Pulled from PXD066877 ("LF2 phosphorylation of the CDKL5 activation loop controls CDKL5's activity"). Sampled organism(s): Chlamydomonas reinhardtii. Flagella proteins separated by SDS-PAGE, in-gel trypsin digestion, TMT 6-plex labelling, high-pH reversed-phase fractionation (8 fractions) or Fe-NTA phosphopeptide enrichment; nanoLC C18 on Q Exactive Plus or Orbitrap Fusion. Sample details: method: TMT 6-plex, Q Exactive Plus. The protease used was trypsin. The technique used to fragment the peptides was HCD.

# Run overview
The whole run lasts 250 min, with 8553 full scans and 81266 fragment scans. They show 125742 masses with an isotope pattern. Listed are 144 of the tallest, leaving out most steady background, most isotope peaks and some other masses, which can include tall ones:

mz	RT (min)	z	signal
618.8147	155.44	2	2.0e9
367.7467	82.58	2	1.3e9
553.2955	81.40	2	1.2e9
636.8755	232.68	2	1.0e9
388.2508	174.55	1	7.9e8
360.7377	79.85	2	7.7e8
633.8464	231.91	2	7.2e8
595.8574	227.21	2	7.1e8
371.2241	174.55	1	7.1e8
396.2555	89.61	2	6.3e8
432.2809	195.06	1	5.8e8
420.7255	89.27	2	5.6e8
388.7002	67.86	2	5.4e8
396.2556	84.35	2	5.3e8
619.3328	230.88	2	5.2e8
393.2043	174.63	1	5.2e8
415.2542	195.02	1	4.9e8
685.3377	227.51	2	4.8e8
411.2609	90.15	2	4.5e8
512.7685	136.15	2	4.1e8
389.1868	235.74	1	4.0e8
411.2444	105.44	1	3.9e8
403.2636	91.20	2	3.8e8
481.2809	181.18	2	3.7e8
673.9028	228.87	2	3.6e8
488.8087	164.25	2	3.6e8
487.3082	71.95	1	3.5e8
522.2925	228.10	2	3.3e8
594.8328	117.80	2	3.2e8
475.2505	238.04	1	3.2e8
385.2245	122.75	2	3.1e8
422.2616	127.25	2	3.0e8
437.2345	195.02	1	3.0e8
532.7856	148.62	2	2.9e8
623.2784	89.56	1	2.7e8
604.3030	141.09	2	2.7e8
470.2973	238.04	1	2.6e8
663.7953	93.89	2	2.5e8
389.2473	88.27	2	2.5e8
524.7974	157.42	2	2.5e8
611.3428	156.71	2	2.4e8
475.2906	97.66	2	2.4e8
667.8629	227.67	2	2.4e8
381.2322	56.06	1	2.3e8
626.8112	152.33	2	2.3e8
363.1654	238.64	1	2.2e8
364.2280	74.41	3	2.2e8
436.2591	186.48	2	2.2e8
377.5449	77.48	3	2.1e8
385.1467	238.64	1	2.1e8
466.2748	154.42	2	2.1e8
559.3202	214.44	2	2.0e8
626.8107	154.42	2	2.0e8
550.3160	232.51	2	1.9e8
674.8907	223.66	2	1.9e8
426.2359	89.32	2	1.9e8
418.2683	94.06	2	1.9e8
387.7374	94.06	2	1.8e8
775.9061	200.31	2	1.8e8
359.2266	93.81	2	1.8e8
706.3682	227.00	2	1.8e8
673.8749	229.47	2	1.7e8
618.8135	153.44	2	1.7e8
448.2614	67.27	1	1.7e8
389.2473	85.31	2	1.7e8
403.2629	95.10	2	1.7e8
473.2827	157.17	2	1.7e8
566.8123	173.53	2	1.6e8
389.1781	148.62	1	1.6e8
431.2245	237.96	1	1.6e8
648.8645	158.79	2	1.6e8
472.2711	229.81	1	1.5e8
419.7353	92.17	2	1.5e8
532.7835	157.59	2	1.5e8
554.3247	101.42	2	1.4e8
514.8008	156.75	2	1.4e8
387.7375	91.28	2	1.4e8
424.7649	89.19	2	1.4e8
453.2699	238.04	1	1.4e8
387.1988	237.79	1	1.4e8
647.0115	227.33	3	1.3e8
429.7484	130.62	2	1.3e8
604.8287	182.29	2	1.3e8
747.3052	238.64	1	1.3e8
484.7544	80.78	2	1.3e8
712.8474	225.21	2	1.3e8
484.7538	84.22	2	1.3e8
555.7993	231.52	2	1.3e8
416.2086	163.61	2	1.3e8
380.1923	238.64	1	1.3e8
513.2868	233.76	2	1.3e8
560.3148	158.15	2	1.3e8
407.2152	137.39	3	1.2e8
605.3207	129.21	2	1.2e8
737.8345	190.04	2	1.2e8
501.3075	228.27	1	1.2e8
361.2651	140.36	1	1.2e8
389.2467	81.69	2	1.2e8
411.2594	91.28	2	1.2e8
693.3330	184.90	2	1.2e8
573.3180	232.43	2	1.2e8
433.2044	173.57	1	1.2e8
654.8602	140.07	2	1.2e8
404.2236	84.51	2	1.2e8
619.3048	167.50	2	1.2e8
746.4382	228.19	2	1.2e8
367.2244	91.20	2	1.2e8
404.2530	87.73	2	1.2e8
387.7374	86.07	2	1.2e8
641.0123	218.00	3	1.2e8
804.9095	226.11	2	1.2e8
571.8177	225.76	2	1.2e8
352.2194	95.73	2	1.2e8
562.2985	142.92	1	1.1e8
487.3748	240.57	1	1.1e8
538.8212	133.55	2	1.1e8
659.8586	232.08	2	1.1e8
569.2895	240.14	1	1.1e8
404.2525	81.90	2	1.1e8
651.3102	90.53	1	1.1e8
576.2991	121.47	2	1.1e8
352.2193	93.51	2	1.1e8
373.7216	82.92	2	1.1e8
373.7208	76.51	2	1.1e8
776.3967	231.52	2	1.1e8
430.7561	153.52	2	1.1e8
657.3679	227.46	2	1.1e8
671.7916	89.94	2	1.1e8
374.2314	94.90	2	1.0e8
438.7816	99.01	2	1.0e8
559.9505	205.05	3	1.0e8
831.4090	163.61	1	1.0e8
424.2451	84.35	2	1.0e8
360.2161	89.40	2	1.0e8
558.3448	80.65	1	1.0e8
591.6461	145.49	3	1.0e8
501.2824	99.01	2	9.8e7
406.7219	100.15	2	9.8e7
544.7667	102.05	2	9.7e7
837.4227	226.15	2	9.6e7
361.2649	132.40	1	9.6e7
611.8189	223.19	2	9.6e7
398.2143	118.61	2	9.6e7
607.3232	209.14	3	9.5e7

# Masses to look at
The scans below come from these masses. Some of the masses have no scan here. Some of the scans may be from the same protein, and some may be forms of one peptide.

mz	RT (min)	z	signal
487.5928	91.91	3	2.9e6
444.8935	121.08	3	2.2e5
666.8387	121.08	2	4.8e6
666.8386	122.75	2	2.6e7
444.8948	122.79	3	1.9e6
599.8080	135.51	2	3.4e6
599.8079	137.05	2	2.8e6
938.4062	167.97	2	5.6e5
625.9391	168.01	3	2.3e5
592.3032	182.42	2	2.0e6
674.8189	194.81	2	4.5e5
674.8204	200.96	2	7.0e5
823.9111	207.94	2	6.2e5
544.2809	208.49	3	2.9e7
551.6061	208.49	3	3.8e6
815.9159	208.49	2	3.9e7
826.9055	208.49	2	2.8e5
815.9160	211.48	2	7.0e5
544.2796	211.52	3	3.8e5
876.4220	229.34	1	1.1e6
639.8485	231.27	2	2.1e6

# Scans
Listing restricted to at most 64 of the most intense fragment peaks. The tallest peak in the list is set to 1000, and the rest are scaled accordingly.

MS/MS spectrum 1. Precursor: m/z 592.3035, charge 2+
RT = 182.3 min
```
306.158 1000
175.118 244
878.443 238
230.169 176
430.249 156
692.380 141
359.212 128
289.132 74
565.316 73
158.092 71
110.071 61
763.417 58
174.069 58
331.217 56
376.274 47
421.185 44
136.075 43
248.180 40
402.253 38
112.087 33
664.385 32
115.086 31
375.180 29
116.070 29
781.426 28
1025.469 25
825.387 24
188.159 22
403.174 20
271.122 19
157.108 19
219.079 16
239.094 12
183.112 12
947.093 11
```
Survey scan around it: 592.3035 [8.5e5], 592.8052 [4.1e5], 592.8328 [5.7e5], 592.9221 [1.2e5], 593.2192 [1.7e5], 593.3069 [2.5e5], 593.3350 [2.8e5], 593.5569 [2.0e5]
Shortlist:
  (+229.16)-EAYVAN(+0.98)MR | 99%
Explained peaks: {"imm. R-NH3": 112.09, "imm. Y": 136.08, "y1-H2O": 157.11, "y1-NH3": 158.09, "y1": 175.12, "intact tag": 230.17, "y2-NH3": 289.13, "y2": 306.16, "a1": 331.22, "b1": 359.21, "a2": 402.25, "y3-H2O": 403.17, "y3": 421.19, "b2": 430.25, "a3": 565.32, "a4": 664.39, "b4": 692.38, "b5": 763.42, "y7": 825.39, "b6": 878.44}

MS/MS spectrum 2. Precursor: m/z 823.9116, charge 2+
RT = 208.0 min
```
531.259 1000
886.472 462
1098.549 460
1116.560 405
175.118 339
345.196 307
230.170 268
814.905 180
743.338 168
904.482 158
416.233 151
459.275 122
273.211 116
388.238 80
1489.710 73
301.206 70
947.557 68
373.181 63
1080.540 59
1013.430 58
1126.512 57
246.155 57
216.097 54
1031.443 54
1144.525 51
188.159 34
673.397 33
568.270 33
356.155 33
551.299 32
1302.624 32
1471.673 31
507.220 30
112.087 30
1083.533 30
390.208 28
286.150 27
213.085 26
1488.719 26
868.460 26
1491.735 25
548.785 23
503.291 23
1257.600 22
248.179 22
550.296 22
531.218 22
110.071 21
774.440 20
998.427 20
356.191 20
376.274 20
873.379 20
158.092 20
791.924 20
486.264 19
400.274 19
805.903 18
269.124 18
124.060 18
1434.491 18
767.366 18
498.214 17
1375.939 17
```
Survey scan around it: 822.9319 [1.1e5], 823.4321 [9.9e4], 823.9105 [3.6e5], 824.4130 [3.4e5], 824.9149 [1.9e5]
Shortlist: unassigned

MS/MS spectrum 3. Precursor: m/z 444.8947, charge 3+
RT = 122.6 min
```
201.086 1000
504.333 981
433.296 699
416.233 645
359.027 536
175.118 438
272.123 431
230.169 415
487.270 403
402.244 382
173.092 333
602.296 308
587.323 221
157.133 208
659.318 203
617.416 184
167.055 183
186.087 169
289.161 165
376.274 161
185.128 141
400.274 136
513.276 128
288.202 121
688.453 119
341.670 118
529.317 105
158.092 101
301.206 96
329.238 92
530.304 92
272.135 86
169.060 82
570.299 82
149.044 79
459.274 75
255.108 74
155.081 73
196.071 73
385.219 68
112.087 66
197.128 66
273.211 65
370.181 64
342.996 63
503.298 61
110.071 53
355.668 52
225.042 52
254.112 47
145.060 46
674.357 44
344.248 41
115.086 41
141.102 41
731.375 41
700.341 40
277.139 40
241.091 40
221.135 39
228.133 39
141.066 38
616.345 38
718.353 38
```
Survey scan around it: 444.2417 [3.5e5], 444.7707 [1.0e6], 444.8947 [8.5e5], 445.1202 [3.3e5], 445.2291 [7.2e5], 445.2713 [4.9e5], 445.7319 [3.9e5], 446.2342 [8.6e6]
Shortlist:
  (+229.16)-ADADGSGQLNR | 99%
Explained peaks: {"imm. R-NH3": 112.09, "y1-NH3": 158.09, "y1": 175.12, "intact tag": 230.17, "y2-NH3": 272.14, "a1": 273.21, "y2": 289.16, "b1": 301.21, "y3-NH3": 385.22, "y3": 402.24, "b2": 416.23, "a3": 459.27, "b3": 487.27, "y4-NH3": 513.28, "y4": 530.30, "y5-NH3": 570.30, "y5": 587.32, "b4": 602.30, "b5": 659.32, "y6": 674.36, "y7": 731.38}

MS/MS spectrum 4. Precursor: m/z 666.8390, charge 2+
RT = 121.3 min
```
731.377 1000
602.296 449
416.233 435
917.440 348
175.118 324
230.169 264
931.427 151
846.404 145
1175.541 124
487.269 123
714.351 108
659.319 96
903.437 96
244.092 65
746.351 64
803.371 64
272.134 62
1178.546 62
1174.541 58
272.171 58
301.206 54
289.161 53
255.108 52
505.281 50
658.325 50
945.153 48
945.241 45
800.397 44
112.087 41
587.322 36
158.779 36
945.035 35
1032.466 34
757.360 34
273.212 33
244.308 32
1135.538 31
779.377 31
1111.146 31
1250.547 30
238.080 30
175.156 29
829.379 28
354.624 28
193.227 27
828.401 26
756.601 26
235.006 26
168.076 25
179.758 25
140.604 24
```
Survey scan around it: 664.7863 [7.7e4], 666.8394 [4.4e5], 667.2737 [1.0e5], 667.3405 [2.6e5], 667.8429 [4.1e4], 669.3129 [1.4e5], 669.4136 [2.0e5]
Same neutral mass as scan 3, in a different charge state. The peaks in common include scan 3's b2, b3, b4, b5, y1, y2, y5 and y7.
Shortlist:
  (+229.16)-ADADGSGQLNR | 99%
Explained peaks: {"imm. R-NH3": 112.09, "y1": 175.12, "intact tag": 230.17, "ADG internal": 244.09, "y2-NH3": 272.13, "a1": 273.21, "y2": 289.16, "b1": 301.21, "b2": 416.23, "b3": 487.27, "y5": 587.32, "b4": 602.30, "prec-NH3++": 658.33, "b5": 659.32, "y7-NH3": 714.35, "y7": 731.38, "b6": 746.35, "b7": 803.37, "y8-H2O": 828.40, "y8-NH3": 829.38, "y8": 846.40, "a8": 903.44, "y9": 917.44, "b8": 931.43, "y10": 1032.47}

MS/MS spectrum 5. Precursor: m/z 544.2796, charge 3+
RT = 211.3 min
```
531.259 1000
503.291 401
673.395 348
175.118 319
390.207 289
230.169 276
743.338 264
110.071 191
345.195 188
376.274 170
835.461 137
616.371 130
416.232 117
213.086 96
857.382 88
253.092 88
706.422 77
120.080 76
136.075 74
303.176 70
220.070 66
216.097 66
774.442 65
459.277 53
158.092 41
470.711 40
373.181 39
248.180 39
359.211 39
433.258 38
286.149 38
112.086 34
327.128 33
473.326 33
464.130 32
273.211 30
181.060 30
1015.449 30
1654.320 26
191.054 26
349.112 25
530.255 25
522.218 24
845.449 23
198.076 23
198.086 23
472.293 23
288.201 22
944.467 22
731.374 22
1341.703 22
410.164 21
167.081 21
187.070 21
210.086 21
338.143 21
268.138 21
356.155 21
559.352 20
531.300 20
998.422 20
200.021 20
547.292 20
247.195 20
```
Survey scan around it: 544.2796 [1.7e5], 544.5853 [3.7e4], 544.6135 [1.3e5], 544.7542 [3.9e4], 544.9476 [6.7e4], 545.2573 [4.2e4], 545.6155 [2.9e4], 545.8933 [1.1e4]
Shortlist:
  (+229.16)-DADPDNTGLLSQR | 99%
Explained peaks: {"imm. R-NH3": 112.09, "y1-NH3": 158.09, "y1": 175.12, "AD internal": 187.07, "NT-H2O internal": 198.09, "DP internal": 213.09, "NT internal": 216.10, "intact tag": 230.17, "y2-NH3": 286.15, "y2": 303.18, "PDN internal": 327.13, "b1": 345.20, "y3-NH3": 373.18, "y3": 390.21, "b2": 416.23, "y4": 503.29, "b3": 531.26, "y5": 616.37, "y6": 673.40, "b5": 743.34, "y7": 774.44, "b6": 857.38, "b8-NH3": 998.42, "b8": 1015.45}

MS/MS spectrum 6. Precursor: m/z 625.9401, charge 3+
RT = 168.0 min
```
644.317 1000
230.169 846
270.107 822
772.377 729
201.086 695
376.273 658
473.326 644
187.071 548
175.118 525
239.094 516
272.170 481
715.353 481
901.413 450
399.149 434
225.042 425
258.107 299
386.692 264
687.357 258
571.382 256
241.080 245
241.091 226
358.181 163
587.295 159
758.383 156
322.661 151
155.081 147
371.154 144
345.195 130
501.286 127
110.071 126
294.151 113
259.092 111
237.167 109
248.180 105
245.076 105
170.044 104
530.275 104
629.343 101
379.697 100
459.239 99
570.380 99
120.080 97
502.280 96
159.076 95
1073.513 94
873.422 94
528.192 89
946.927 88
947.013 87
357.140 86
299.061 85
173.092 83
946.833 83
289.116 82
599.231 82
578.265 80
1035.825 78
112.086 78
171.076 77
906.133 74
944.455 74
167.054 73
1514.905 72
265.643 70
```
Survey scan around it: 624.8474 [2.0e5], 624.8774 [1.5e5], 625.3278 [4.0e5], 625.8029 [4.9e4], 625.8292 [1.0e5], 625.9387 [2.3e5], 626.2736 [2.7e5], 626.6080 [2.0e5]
Shortlist:
  (+229.16)-DGGAGGAGEAEASPGDEEA | 90%
Explained peaks: {"y2-H2O": 201.09, "intact tag": 230.17, "AGE internal": 258.11, "PGD internal": 270.11, "b1": 345.20, "SPGD internal": 357.14, "PGDE internal": 399.15, "b3": 459.24, "a4": 502.28, "PGDEE internal": 528.19, "b4": 530.28, "b5": 587.30, "y6-H2O": 599.23, "b6": 644.32, "a7": 687.36, "b7": 715.35, "b8": 772.38, "a9": 873.42, "b9": 901.41}

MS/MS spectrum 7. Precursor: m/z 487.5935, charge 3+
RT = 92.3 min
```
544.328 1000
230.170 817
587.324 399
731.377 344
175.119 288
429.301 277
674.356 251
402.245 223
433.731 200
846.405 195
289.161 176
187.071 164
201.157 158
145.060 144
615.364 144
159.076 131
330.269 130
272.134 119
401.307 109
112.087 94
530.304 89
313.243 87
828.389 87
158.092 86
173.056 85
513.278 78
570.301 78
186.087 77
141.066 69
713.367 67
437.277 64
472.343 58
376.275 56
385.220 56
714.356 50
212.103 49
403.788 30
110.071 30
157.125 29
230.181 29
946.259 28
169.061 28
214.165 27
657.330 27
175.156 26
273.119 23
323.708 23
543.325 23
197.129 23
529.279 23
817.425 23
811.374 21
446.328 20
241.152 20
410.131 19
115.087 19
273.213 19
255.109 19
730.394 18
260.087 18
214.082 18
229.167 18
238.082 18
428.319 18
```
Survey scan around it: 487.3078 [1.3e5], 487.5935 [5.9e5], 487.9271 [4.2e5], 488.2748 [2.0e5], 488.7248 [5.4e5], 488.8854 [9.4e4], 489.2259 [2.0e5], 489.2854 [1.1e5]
Relative to scan 4, this peptide measures about 128.10 Da heavier. The peaks in common include that scan's y1, y2, y5, y7 and y8. Moved by the same mass: that scan's b1 to 429.30 (b2 here), b2 to 544.33 (b3 here), b3 to 615.36 (b4 here), b4 to 730.39 (b5 here).
Shortlist:
  (+229.16)-KADADGSGQLNR | 55%
  K(+229.16)ADADGSGQLNR | 40%
Explained peaks under the best match: {"imm. R-NH3": 112.09, "GS internal": 145.06, "y1-NH3": 158.09, "AD-CO internal": 159.08, "DG internal": 173.06, "y1": 175.12, "GQ internal": 186.09, "AD internal": 187.07, "intact tag": 230.17, "SGQ-H2O internal": 255.11, "DGS internal": 260.09, "y2-NH3": 272.13, "SGQ internal": 273.12, "y2": 289.16, "a1": 330.27, "y3-NH3": 385.22, "a2": 401.31, "y3": 402.25, "b2": 429.30, "y4-NH3": 513.28, "y4": 530.30, "b3": 544.33, "y5-NH3": 570.30, "y5": 587.32, "b4": 615.36, "y6-NH3": 657.33, "y6": 674.36, "b5-NH3": 713.37, "y7-NH3": 714.36, "b5": 730.39, "y7": 731.38, "y8-H2O": 828.39, "y8": 846.41}

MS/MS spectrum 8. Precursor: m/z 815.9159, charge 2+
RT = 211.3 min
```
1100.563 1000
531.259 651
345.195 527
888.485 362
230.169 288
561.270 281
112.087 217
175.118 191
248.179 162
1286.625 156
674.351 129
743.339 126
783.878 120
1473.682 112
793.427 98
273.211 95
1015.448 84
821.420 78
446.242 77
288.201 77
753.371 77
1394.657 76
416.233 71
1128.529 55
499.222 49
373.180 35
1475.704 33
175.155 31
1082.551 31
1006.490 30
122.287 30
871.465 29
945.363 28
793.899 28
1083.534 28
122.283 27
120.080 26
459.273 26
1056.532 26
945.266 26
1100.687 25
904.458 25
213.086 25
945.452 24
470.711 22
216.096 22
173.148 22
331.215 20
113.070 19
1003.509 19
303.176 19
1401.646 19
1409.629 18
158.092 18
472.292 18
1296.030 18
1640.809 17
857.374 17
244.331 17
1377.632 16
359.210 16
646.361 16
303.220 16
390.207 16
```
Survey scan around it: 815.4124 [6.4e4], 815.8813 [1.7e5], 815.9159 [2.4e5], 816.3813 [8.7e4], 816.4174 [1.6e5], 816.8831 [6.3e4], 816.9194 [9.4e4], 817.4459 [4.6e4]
The same neutral mass as scan 5, in a different charge state and at about the same time. Recurring here: that scan's b2, b3, b5, b6, b8, y1, y2 and y3.
Shortlist:
  (+229.16)-DADPDNTGLLSQR | 99%
Explained peaks: {"imm. R-NH3": 112.09, "y1-NH3": 158.09, "y1": 175.12, "DP internal": 213.09, "NT internal": 216.10, "intact tag": 230.17, "y2": 303.18, "b1": 345.20, "y3-NH3": 373.18, "y3": 390.21, "b2": 416.23, "b3": 531.26, "b5": 743.34, "b6": 857.37, "y8-NH3": 871.47, "y8": 888.49, "y9": 1003.51, "b8": 1015.45, "y10-H2O": 1082.55, "y10-NH3": 1083.53, "y10": 1100.56, "b9": 1128.53, "y12": 1286.63}

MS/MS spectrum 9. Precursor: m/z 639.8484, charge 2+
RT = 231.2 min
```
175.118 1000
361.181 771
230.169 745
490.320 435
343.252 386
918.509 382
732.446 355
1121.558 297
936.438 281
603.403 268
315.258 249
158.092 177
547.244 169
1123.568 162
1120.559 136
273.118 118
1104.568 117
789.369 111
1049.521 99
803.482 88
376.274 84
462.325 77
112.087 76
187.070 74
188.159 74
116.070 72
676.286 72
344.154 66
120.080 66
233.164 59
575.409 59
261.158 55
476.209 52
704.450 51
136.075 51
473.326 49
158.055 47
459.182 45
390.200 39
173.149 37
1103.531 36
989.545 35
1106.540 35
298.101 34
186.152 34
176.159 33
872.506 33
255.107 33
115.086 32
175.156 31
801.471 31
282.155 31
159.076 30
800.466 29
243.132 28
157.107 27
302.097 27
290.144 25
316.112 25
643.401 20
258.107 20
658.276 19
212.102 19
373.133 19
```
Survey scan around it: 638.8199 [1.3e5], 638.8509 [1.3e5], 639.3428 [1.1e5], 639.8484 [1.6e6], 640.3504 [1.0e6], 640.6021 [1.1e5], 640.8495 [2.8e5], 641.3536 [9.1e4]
Shortlist:
  (+229.16)-LFIEADADR | 99%
Explained peaks: {"imm. R-NH3": 112.09, "imm. F": 120.08, "y1-H2O": 157.11, "y1-NH3": 158.09, "AD-CO internal": 159.08, "y1": 175.12, "AD internal": 187.07, "intact tag": 230.17, "FI-CO internal": 233.16, "IE internal": 243.13, "ADA internal": 258.11, "FI internal": 261.16, "y2-NH3": 273.12, "y2": 290.14, "EAD-H2O internal": 298.10, "DAD internal": 302.10, "a1": 315.26, "EAD internal": 316.11, "b1": 343.25, "y3-NH3": 344.15, "y3": 361.18, "ADAD internal": 373.13, "FIE internal": 390.20, "y4-NH3": 459.18, "a2": 462.33, "y4": 476.21, "b2": 490.32, "y5": 547.24, "a3": 575.41, "b3": 603.40, "y6-H2O": 658.28, "y6": 676.29, "a4": 704.45, "b4": 732.45, "y7": 789.37, "b5": 803.48, "b6": 918.51, "y8": 936.44, "b7": 989.55, "b8": 1104.57}

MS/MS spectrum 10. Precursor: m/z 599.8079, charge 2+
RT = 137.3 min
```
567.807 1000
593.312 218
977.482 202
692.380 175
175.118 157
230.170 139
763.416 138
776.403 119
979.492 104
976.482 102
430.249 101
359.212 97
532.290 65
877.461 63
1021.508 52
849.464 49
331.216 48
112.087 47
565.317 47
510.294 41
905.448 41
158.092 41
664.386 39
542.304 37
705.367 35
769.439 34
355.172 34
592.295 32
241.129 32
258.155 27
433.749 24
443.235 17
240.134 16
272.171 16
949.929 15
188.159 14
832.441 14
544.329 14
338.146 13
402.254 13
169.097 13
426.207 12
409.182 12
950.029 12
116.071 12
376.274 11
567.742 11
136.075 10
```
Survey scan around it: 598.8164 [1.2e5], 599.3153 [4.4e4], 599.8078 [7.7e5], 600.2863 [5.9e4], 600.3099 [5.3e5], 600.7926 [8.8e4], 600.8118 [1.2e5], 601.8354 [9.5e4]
Against scan 1, the neutral mass is about 15.01 Da heavier. Shared peaks include scan 1's b1, b2, b4, b5 and y1.
Shortlist:
  (+229.16)-EAYVANM(+15.99)R | 99%
Explained peaks: {"imm. R-NH3": 112.09, "imm. Y": 136.08, "y1-NH3": 158.09, "y1": 175.12, "intact tag": 230.17, "y2-CH4SO": 258.16, "a1": 331.22, "b1": 359.21, "a2": 402.25, "b2": 430.25, "y4-CH4SO": 443.24, "y5-CH4SO": 542.30, "a3": 565.32, "prec-CH4SO++": 567.81, "b3": 593.31, "a4": 664.39, "b4": 692.38, "y6-CH4SO": 705.37, "b5": 763.42, "y7-CH4SO": 776.40, "a6": 849.46, "b6": 877.46}

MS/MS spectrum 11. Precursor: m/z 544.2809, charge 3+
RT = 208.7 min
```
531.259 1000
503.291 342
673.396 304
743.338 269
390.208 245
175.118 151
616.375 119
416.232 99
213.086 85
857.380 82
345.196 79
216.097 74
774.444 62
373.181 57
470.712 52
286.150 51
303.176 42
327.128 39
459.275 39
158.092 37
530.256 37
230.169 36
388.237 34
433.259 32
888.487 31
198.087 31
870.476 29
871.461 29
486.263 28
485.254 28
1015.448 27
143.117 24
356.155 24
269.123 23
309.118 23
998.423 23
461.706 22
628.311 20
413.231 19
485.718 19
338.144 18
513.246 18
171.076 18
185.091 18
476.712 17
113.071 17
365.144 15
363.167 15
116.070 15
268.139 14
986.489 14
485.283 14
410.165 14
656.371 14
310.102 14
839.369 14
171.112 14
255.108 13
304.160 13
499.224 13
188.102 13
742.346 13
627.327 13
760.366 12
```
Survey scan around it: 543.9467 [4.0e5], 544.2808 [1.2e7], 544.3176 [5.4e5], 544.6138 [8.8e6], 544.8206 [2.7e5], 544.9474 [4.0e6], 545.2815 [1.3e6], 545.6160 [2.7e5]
The same neutral mass as scan 8, at another charge, but 3 min earlier. The peaks in common include scan 8's b3, b5, b6, b8, y1, y2, y3 and y8.
Shortlist:
  (+229.16)-DADPDNTGLLSQR | 99%
Explained peaks: {"GL-CO internal": 143.12, "y1-NH3": 158.09, "GL internal": 171.11, "y1": 175.12, "DP-CO internal": 185.09, "NT-CO internal": 188.10, "NT-H2O internal": 198.09, "DP internal": 213.09, "NT internal": 216.10, "intact tag": 230.17, "y2-NH3": 286.15, "y2": 303.18, "PDN internal": 327.13, "b1": 345.20, "y3-NH3": 373.18, "a2": 388.24, "y3": 390.21, "b2": 416.23, "y4-H2O": 485.28, "y4-NH3": 486.26, "y4": 503.29, "b3-H2O": 513.25, "b3": 531.26, "y5": 616.38, "b4": 628.31, "y6-NH3": 656.37, "y6": 673.40, "b5": 743.34, "y7": 774.44, "b6-H2O": 839.37, "b6": 857.38, "y8-H2O": 870.48, "y8-NH3": 871.46, "y8": 888.49, "y9-NH3": 986.49, "b8-NH3": 998.42, "b8": 1015.45}

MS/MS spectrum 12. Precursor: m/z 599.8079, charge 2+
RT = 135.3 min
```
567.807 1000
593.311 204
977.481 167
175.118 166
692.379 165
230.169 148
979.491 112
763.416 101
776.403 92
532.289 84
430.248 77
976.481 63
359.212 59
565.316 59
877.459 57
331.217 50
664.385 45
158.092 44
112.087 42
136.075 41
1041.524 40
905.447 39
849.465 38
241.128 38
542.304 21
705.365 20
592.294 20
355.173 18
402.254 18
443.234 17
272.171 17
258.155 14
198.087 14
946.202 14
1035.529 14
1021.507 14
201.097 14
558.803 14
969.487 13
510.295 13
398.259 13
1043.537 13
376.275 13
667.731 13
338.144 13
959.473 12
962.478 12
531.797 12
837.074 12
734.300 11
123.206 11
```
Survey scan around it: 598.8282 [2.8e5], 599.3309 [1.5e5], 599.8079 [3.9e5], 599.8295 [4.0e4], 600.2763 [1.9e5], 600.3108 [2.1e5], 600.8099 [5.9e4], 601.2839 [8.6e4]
The same precursor as scan 10, but 2 min earlier. Recurring here: scan 10's b1, b2, b3, b4, b5, b6 and y1.
Shortlist:
  (+229.16)-EAYVANM(+15.99)R | 99%
Explained peaks: {"imm. R-NH3": 112.09, "imm. Y": 136.08, "y1-NH3": 158.09, "y1": 175.12, "intact tag": 230.17, "y2-CH4SO": 258.16, "a1": 331.22, "b1": 359.21, "a2": 402.25, "b2": 430.25, "y4-CH4SO": 443.23, "y5-CH4SO": 542.30, "a3": 565.32, "prec-CH4SO++": 567.81, "b3": 593.31, "a4": 664.39, "b4": 692.38, "y6-CH4SO": 705.37, "b5": 763.42, "y7-CH4SO": 776.40, "a6": 849.47, "b6": 877.46}

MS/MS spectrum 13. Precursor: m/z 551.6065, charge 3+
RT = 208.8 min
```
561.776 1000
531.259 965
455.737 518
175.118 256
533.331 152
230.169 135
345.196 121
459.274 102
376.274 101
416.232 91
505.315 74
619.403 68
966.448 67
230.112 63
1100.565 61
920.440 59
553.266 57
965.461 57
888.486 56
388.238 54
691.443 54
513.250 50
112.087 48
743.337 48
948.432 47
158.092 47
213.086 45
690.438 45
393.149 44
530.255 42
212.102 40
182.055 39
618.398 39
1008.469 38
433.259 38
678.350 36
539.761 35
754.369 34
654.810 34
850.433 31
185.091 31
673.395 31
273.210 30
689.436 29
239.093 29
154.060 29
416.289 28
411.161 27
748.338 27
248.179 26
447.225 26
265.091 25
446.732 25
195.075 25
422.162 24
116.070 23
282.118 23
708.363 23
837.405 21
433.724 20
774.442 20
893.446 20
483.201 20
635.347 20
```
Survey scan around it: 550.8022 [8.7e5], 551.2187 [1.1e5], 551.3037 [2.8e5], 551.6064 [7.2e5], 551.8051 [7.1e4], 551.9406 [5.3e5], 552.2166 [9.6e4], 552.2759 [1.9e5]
Relative to scan 11, the neutral mass is about 21.98 Da heavier. Recurring here: scan 11's b1, b2, b3, y1, y6, y7 and y8.
Shortlist:
  (+229.16)-DADPDNTGLLSQR plus a sodium ion in place of a proton (+21.982 Da), site not determined | 90%
Explained peaks: {"imm. R-NH3": 112.09, "y1-NH3": 158.09, "y1": 175.12, "DP-CO internal": 185.09, "DP internal": 213.09, "intact tag": 230.17, "b1": 345.20, "a2": 388.24, "b2": 416.23, "y9++": 513.25, "b3": 531.26, "y10-NH3++": 553.27, "y10++": 561.78, "y12++": 654.81, "y6": 673.40, "y7": 774.44, "y8": 888.49, "y9-NH3": 1008.47}

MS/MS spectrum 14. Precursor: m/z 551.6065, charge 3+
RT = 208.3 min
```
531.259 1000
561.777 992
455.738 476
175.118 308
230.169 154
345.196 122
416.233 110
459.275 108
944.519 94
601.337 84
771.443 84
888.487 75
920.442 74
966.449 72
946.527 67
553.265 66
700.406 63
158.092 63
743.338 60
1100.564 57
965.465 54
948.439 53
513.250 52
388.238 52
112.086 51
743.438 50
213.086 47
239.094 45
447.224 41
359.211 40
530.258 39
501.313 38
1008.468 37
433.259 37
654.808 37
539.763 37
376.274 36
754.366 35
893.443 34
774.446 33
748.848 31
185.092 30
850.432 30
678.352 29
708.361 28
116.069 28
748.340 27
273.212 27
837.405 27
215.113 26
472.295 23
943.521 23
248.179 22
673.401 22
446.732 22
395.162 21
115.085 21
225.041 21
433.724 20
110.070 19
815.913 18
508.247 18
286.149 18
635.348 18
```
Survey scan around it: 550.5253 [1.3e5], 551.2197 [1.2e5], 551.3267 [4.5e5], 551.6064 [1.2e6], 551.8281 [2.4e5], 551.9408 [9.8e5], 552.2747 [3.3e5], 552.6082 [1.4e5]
The same precursor as scan 13. Recurring here: that scan's b3, y1, y6, y7, y8, y9++, y10++ and y12++.
Shortlist:
  (+229.16)-DADPDNTGLLSQR plus a sodium ion in place of a proton (+21.982 Da), site not determined | 90%
Explained peaks: {"imm. R-NH3": 112.09, "y1-NH3": 158.09, "y1": 175.12, "DP-CO internal": 185.09, "DP internal": 213.09, "intact tag": 230.17, "y2-NH3": 286.15, "b1": 345.20, "a2": 388.24, "b2": 416.23, "y9++": 513.25, "b3": 531.26, "y10-NH3++": 553.27, "y10++": 561.78, "y12++": 654.81, "y6": 673.40, "y7": 774.45, "y8": 888.49, "y9-NH3": 1008.47}

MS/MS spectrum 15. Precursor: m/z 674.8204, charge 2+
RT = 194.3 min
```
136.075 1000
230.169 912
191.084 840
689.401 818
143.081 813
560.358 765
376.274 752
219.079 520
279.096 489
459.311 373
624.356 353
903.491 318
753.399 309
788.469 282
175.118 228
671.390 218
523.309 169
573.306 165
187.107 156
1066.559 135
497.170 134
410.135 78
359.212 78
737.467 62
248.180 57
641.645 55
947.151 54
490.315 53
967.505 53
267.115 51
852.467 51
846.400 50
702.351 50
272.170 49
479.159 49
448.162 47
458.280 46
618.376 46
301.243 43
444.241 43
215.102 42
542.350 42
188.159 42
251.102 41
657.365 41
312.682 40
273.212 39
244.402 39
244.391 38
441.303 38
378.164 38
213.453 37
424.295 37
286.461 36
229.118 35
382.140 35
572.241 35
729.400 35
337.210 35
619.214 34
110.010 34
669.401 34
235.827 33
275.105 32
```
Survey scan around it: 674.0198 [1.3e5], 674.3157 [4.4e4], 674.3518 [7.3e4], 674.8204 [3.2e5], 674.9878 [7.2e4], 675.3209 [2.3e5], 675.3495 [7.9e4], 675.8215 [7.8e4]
Shortlist:
  SMYDVETM(+15.99)K(+229.16) | 99%
Explained peaks: {"imm. Y": 136.08, "a2": 191.08, "b2": 219.08, "intact tag": 230.17, "y1": 376.27, "YDV internal": 378.16, "b3": 382.14, "MYD internal": 410.14, "y2-CH4SO": 459.31, "b4-H2O": 479.16, "b4": 497.17, "y2": 523.31, "y3-CH4SO": 560.36, "y3": 624.36, "y4-CH4SO": 689.40, "y4": 753.40, "y5-CH4SO": 788.47, "y5": 852.47, "y6-CH4SO": 903.49, "y7-CH4SO": 1066.56}

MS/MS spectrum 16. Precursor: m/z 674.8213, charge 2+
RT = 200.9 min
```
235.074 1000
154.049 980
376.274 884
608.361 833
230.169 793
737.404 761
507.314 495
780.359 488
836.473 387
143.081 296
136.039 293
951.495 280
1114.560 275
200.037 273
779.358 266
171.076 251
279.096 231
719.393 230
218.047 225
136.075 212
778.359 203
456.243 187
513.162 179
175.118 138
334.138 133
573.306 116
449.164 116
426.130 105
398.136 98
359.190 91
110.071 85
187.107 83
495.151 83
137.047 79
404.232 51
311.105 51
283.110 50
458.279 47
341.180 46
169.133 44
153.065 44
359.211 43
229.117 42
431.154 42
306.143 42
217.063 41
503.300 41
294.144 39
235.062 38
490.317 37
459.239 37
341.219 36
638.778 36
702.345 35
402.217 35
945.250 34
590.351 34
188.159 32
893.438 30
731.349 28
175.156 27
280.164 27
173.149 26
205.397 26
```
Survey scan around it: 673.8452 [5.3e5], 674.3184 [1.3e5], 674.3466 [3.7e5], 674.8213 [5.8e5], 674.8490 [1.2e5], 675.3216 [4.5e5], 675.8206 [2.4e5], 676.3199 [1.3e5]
Shortlist:
  SM(+15.99)YDVETMK(+229.16) | 99%
Explained peaks: {"imm. Y": 136.08, "b2-CH4SO": 171.08, "b2-H2O": 217.06, "VE internal": 229.12, "intact tag": 230.17, "b2": 235.07, "YD internal": 279.10, "M(+15.99)Y-CO internal": 283.11, "M(+15.99)Y internal": 311.11, "b3-CH4SO": 334.14, "y1": 376.27, "b3": 398.14, "M(+15.99)YD internal": 426.13, "b4-CH4SO": 449.16, "b4-H2O": 495.15, "y2": 507.31, "b4": 513.16, "y3-H2O": 590.35, "y3": 608.36, "y4-H2O": 719.39, "y4": 737.40, "y5": 836.47, "y6": 951.50, "y7": 1114.56}

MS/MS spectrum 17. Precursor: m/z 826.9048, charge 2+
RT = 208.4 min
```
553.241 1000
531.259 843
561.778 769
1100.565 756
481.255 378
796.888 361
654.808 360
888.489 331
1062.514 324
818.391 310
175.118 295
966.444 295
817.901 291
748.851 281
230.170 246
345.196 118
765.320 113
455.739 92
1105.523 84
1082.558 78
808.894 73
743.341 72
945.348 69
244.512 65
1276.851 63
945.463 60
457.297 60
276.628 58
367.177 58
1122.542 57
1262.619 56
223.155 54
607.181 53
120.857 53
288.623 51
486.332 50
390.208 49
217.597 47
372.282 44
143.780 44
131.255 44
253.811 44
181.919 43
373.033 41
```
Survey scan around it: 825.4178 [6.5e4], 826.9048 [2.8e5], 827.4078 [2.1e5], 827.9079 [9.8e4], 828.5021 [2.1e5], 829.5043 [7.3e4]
Shortlist:
  (+229.16)-DADPDNTGLLSQR plus a sodium ion in place of a proton (+21.982 Da), site not determined | 35%
Explained peaks: {"y1": 175.12, "intact tag": 230.17, "b1": 345.20, "y3": 390.21, "b3": 553.24, "y12++": 654.81, "b5": 765.32, "prec-H2O++": 817.90, "prec-NH3++": 818.39, "y8": 888.49, "y10-H2O": 1082.56, "y10": 1100.57}

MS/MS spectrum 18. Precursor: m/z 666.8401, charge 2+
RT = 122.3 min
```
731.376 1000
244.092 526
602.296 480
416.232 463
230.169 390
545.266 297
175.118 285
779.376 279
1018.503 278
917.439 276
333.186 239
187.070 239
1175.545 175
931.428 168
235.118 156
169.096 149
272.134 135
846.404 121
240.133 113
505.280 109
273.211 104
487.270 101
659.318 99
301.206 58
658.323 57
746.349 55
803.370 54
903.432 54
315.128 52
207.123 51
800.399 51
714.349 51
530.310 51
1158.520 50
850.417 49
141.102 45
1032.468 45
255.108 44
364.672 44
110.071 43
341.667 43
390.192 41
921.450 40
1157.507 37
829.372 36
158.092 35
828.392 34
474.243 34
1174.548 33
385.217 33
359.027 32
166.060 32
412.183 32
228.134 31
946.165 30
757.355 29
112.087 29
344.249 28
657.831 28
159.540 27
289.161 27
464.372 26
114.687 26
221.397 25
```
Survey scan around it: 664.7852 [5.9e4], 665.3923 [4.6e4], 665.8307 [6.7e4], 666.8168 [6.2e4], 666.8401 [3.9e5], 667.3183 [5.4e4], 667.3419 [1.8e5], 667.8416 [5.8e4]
The same precursor as scan 4. Shared peaks include that scan's b7, b8, y1, y2, y7, y8, y9 and y10.
Shortlist:
  (+229.16)-ADADGSGQLNR | 99%
Explained peaks: {"imm. R-NH3": 112.09, "y1-NH3": 158.09, "y1": 175.12, "DA internal": 187.07, "LN internal": 228.13, "intact tag": 230.17, "ADG internal": 244.09, "y2-NH3": 272.13, "a1": 273.21, "y2": 289.16, "b1": 301.21, "y3-NH3": 385.22, "b2": 416.23, "b3": 487.27, "b4": 602.30, "prec-H2O++": 657.83, "prec-NH3++": 658.32, "b5": 659.32, "y7-NH3": 714.35, "y7": 731.38, "b6": 746.35, "b7": 803.37, "y8-H2O": 828.39, "y8-NH3": 829.37, "y8": 846.40, "a8": 903.43, "y9": 917.44, "b8": 931.43, "y10": 1032.47}

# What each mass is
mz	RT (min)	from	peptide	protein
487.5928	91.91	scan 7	(+229.16)-KADADGSGQLNR (site uncertain)	EF-hand domain-containing protein (A0A2K3DL29)
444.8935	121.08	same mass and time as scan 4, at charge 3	(+229.16)-ADADGSGQLNR	EF-hand domain-containing protein (A0A2K3DL29)
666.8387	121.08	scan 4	(+229.16)-ADADGSGQLNR	EF-hand domain-containing protein (A0A2K3DL29)
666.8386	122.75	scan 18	(+229.16)-ADADGSGQLNR	EF-hand domain-containing protein (A0A2K3DL29)
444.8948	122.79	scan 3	(+229.16)-ADADGSGQLNR	EF-hand domain-containing protein (A0A2K3DL29)
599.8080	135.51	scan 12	(+229.16)-EAYVANM(+15.99)R	EF-hand domain-containing protein (A0A2K3DL29)
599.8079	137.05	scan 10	(+229.16)-EAYVANM(+15.99)R	EF-hand domain-containing protein (A0A2K3DL29)
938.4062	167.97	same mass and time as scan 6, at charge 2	(+229.16)-DGGAGGAGEAEASPGDEEA	EF-hand domain-containing protein (A0A2K3DL29)
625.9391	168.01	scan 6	(+229.16)-DGGAGGAGEAEASPGDEEA	EF-hand domain-containing protein (A0A2K3DL29)
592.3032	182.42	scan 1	(+229.16)-EAYVAN(+0.98)MR	EF-hand domain-containing protein (A0A2K3DL29)
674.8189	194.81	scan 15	SMYDVETM(+15.99)K(+229.16)	EF-hand domain-containing protein (A0A2K3DL29)
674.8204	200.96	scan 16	SM(+15.99)YDVETMK(+229.16)	EF-hand domain-containing protein (A0A2K3DL29)
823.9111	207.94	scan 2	unlabelled	-
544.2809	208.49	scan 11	(+229.16)-DADPDNTGLLSQR	EF-hand domain-containing protein (A0A2K3DL29)
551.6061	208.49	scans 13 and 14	(+229.16)-DADPDNTGLLSQR, carrying a sodium ion in place of a proton (+21.982 Da) at an undetermined site	EF-hand domain-containing protein (A0A2K3DL29)
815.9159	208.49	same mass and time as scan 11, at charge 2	(+229.16)-DADPDNTGLLSQR	EF-hand domain-containing protein (A0A2K3DL29)
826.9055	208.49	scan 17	(+229.16)-DADPDNTGLLSQR and a sodium ion in place of a proton (+21.982 Da), position not fixed by the fragments (only a guess)	EF-hand domain-containing protein (A0A2K3DL29), if the peptide is right
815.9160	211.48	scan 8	(+229.16)-DADPDNTGLLSQR	EF-hand domain-containing protein (A0A2K3DL29)
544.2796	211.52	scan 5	(+229.16)-DADPDNTGLLSQR	EF-hand domain-containing protein (A0A2K3DL29)
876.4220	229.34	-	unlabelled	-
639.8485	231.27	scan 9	(+229.16)-LFIEADADR	EF-hand domain-containing protein (A0A2K3DL29)

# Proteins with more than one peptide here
- Scans 1, 3, 4, 5, 6, 7, 8, 9, 10, 11, 12, 13, 14, 15, 16 and 18: 7 peptides of EF-hand domain-containing protein (CHLRE_07g347050v5, A0A2K3DL29). These scans cover residues 100-108, 208-219, 296-308, 359-367 and 474-500 of its 500 residues. Scan 17 may belong here too.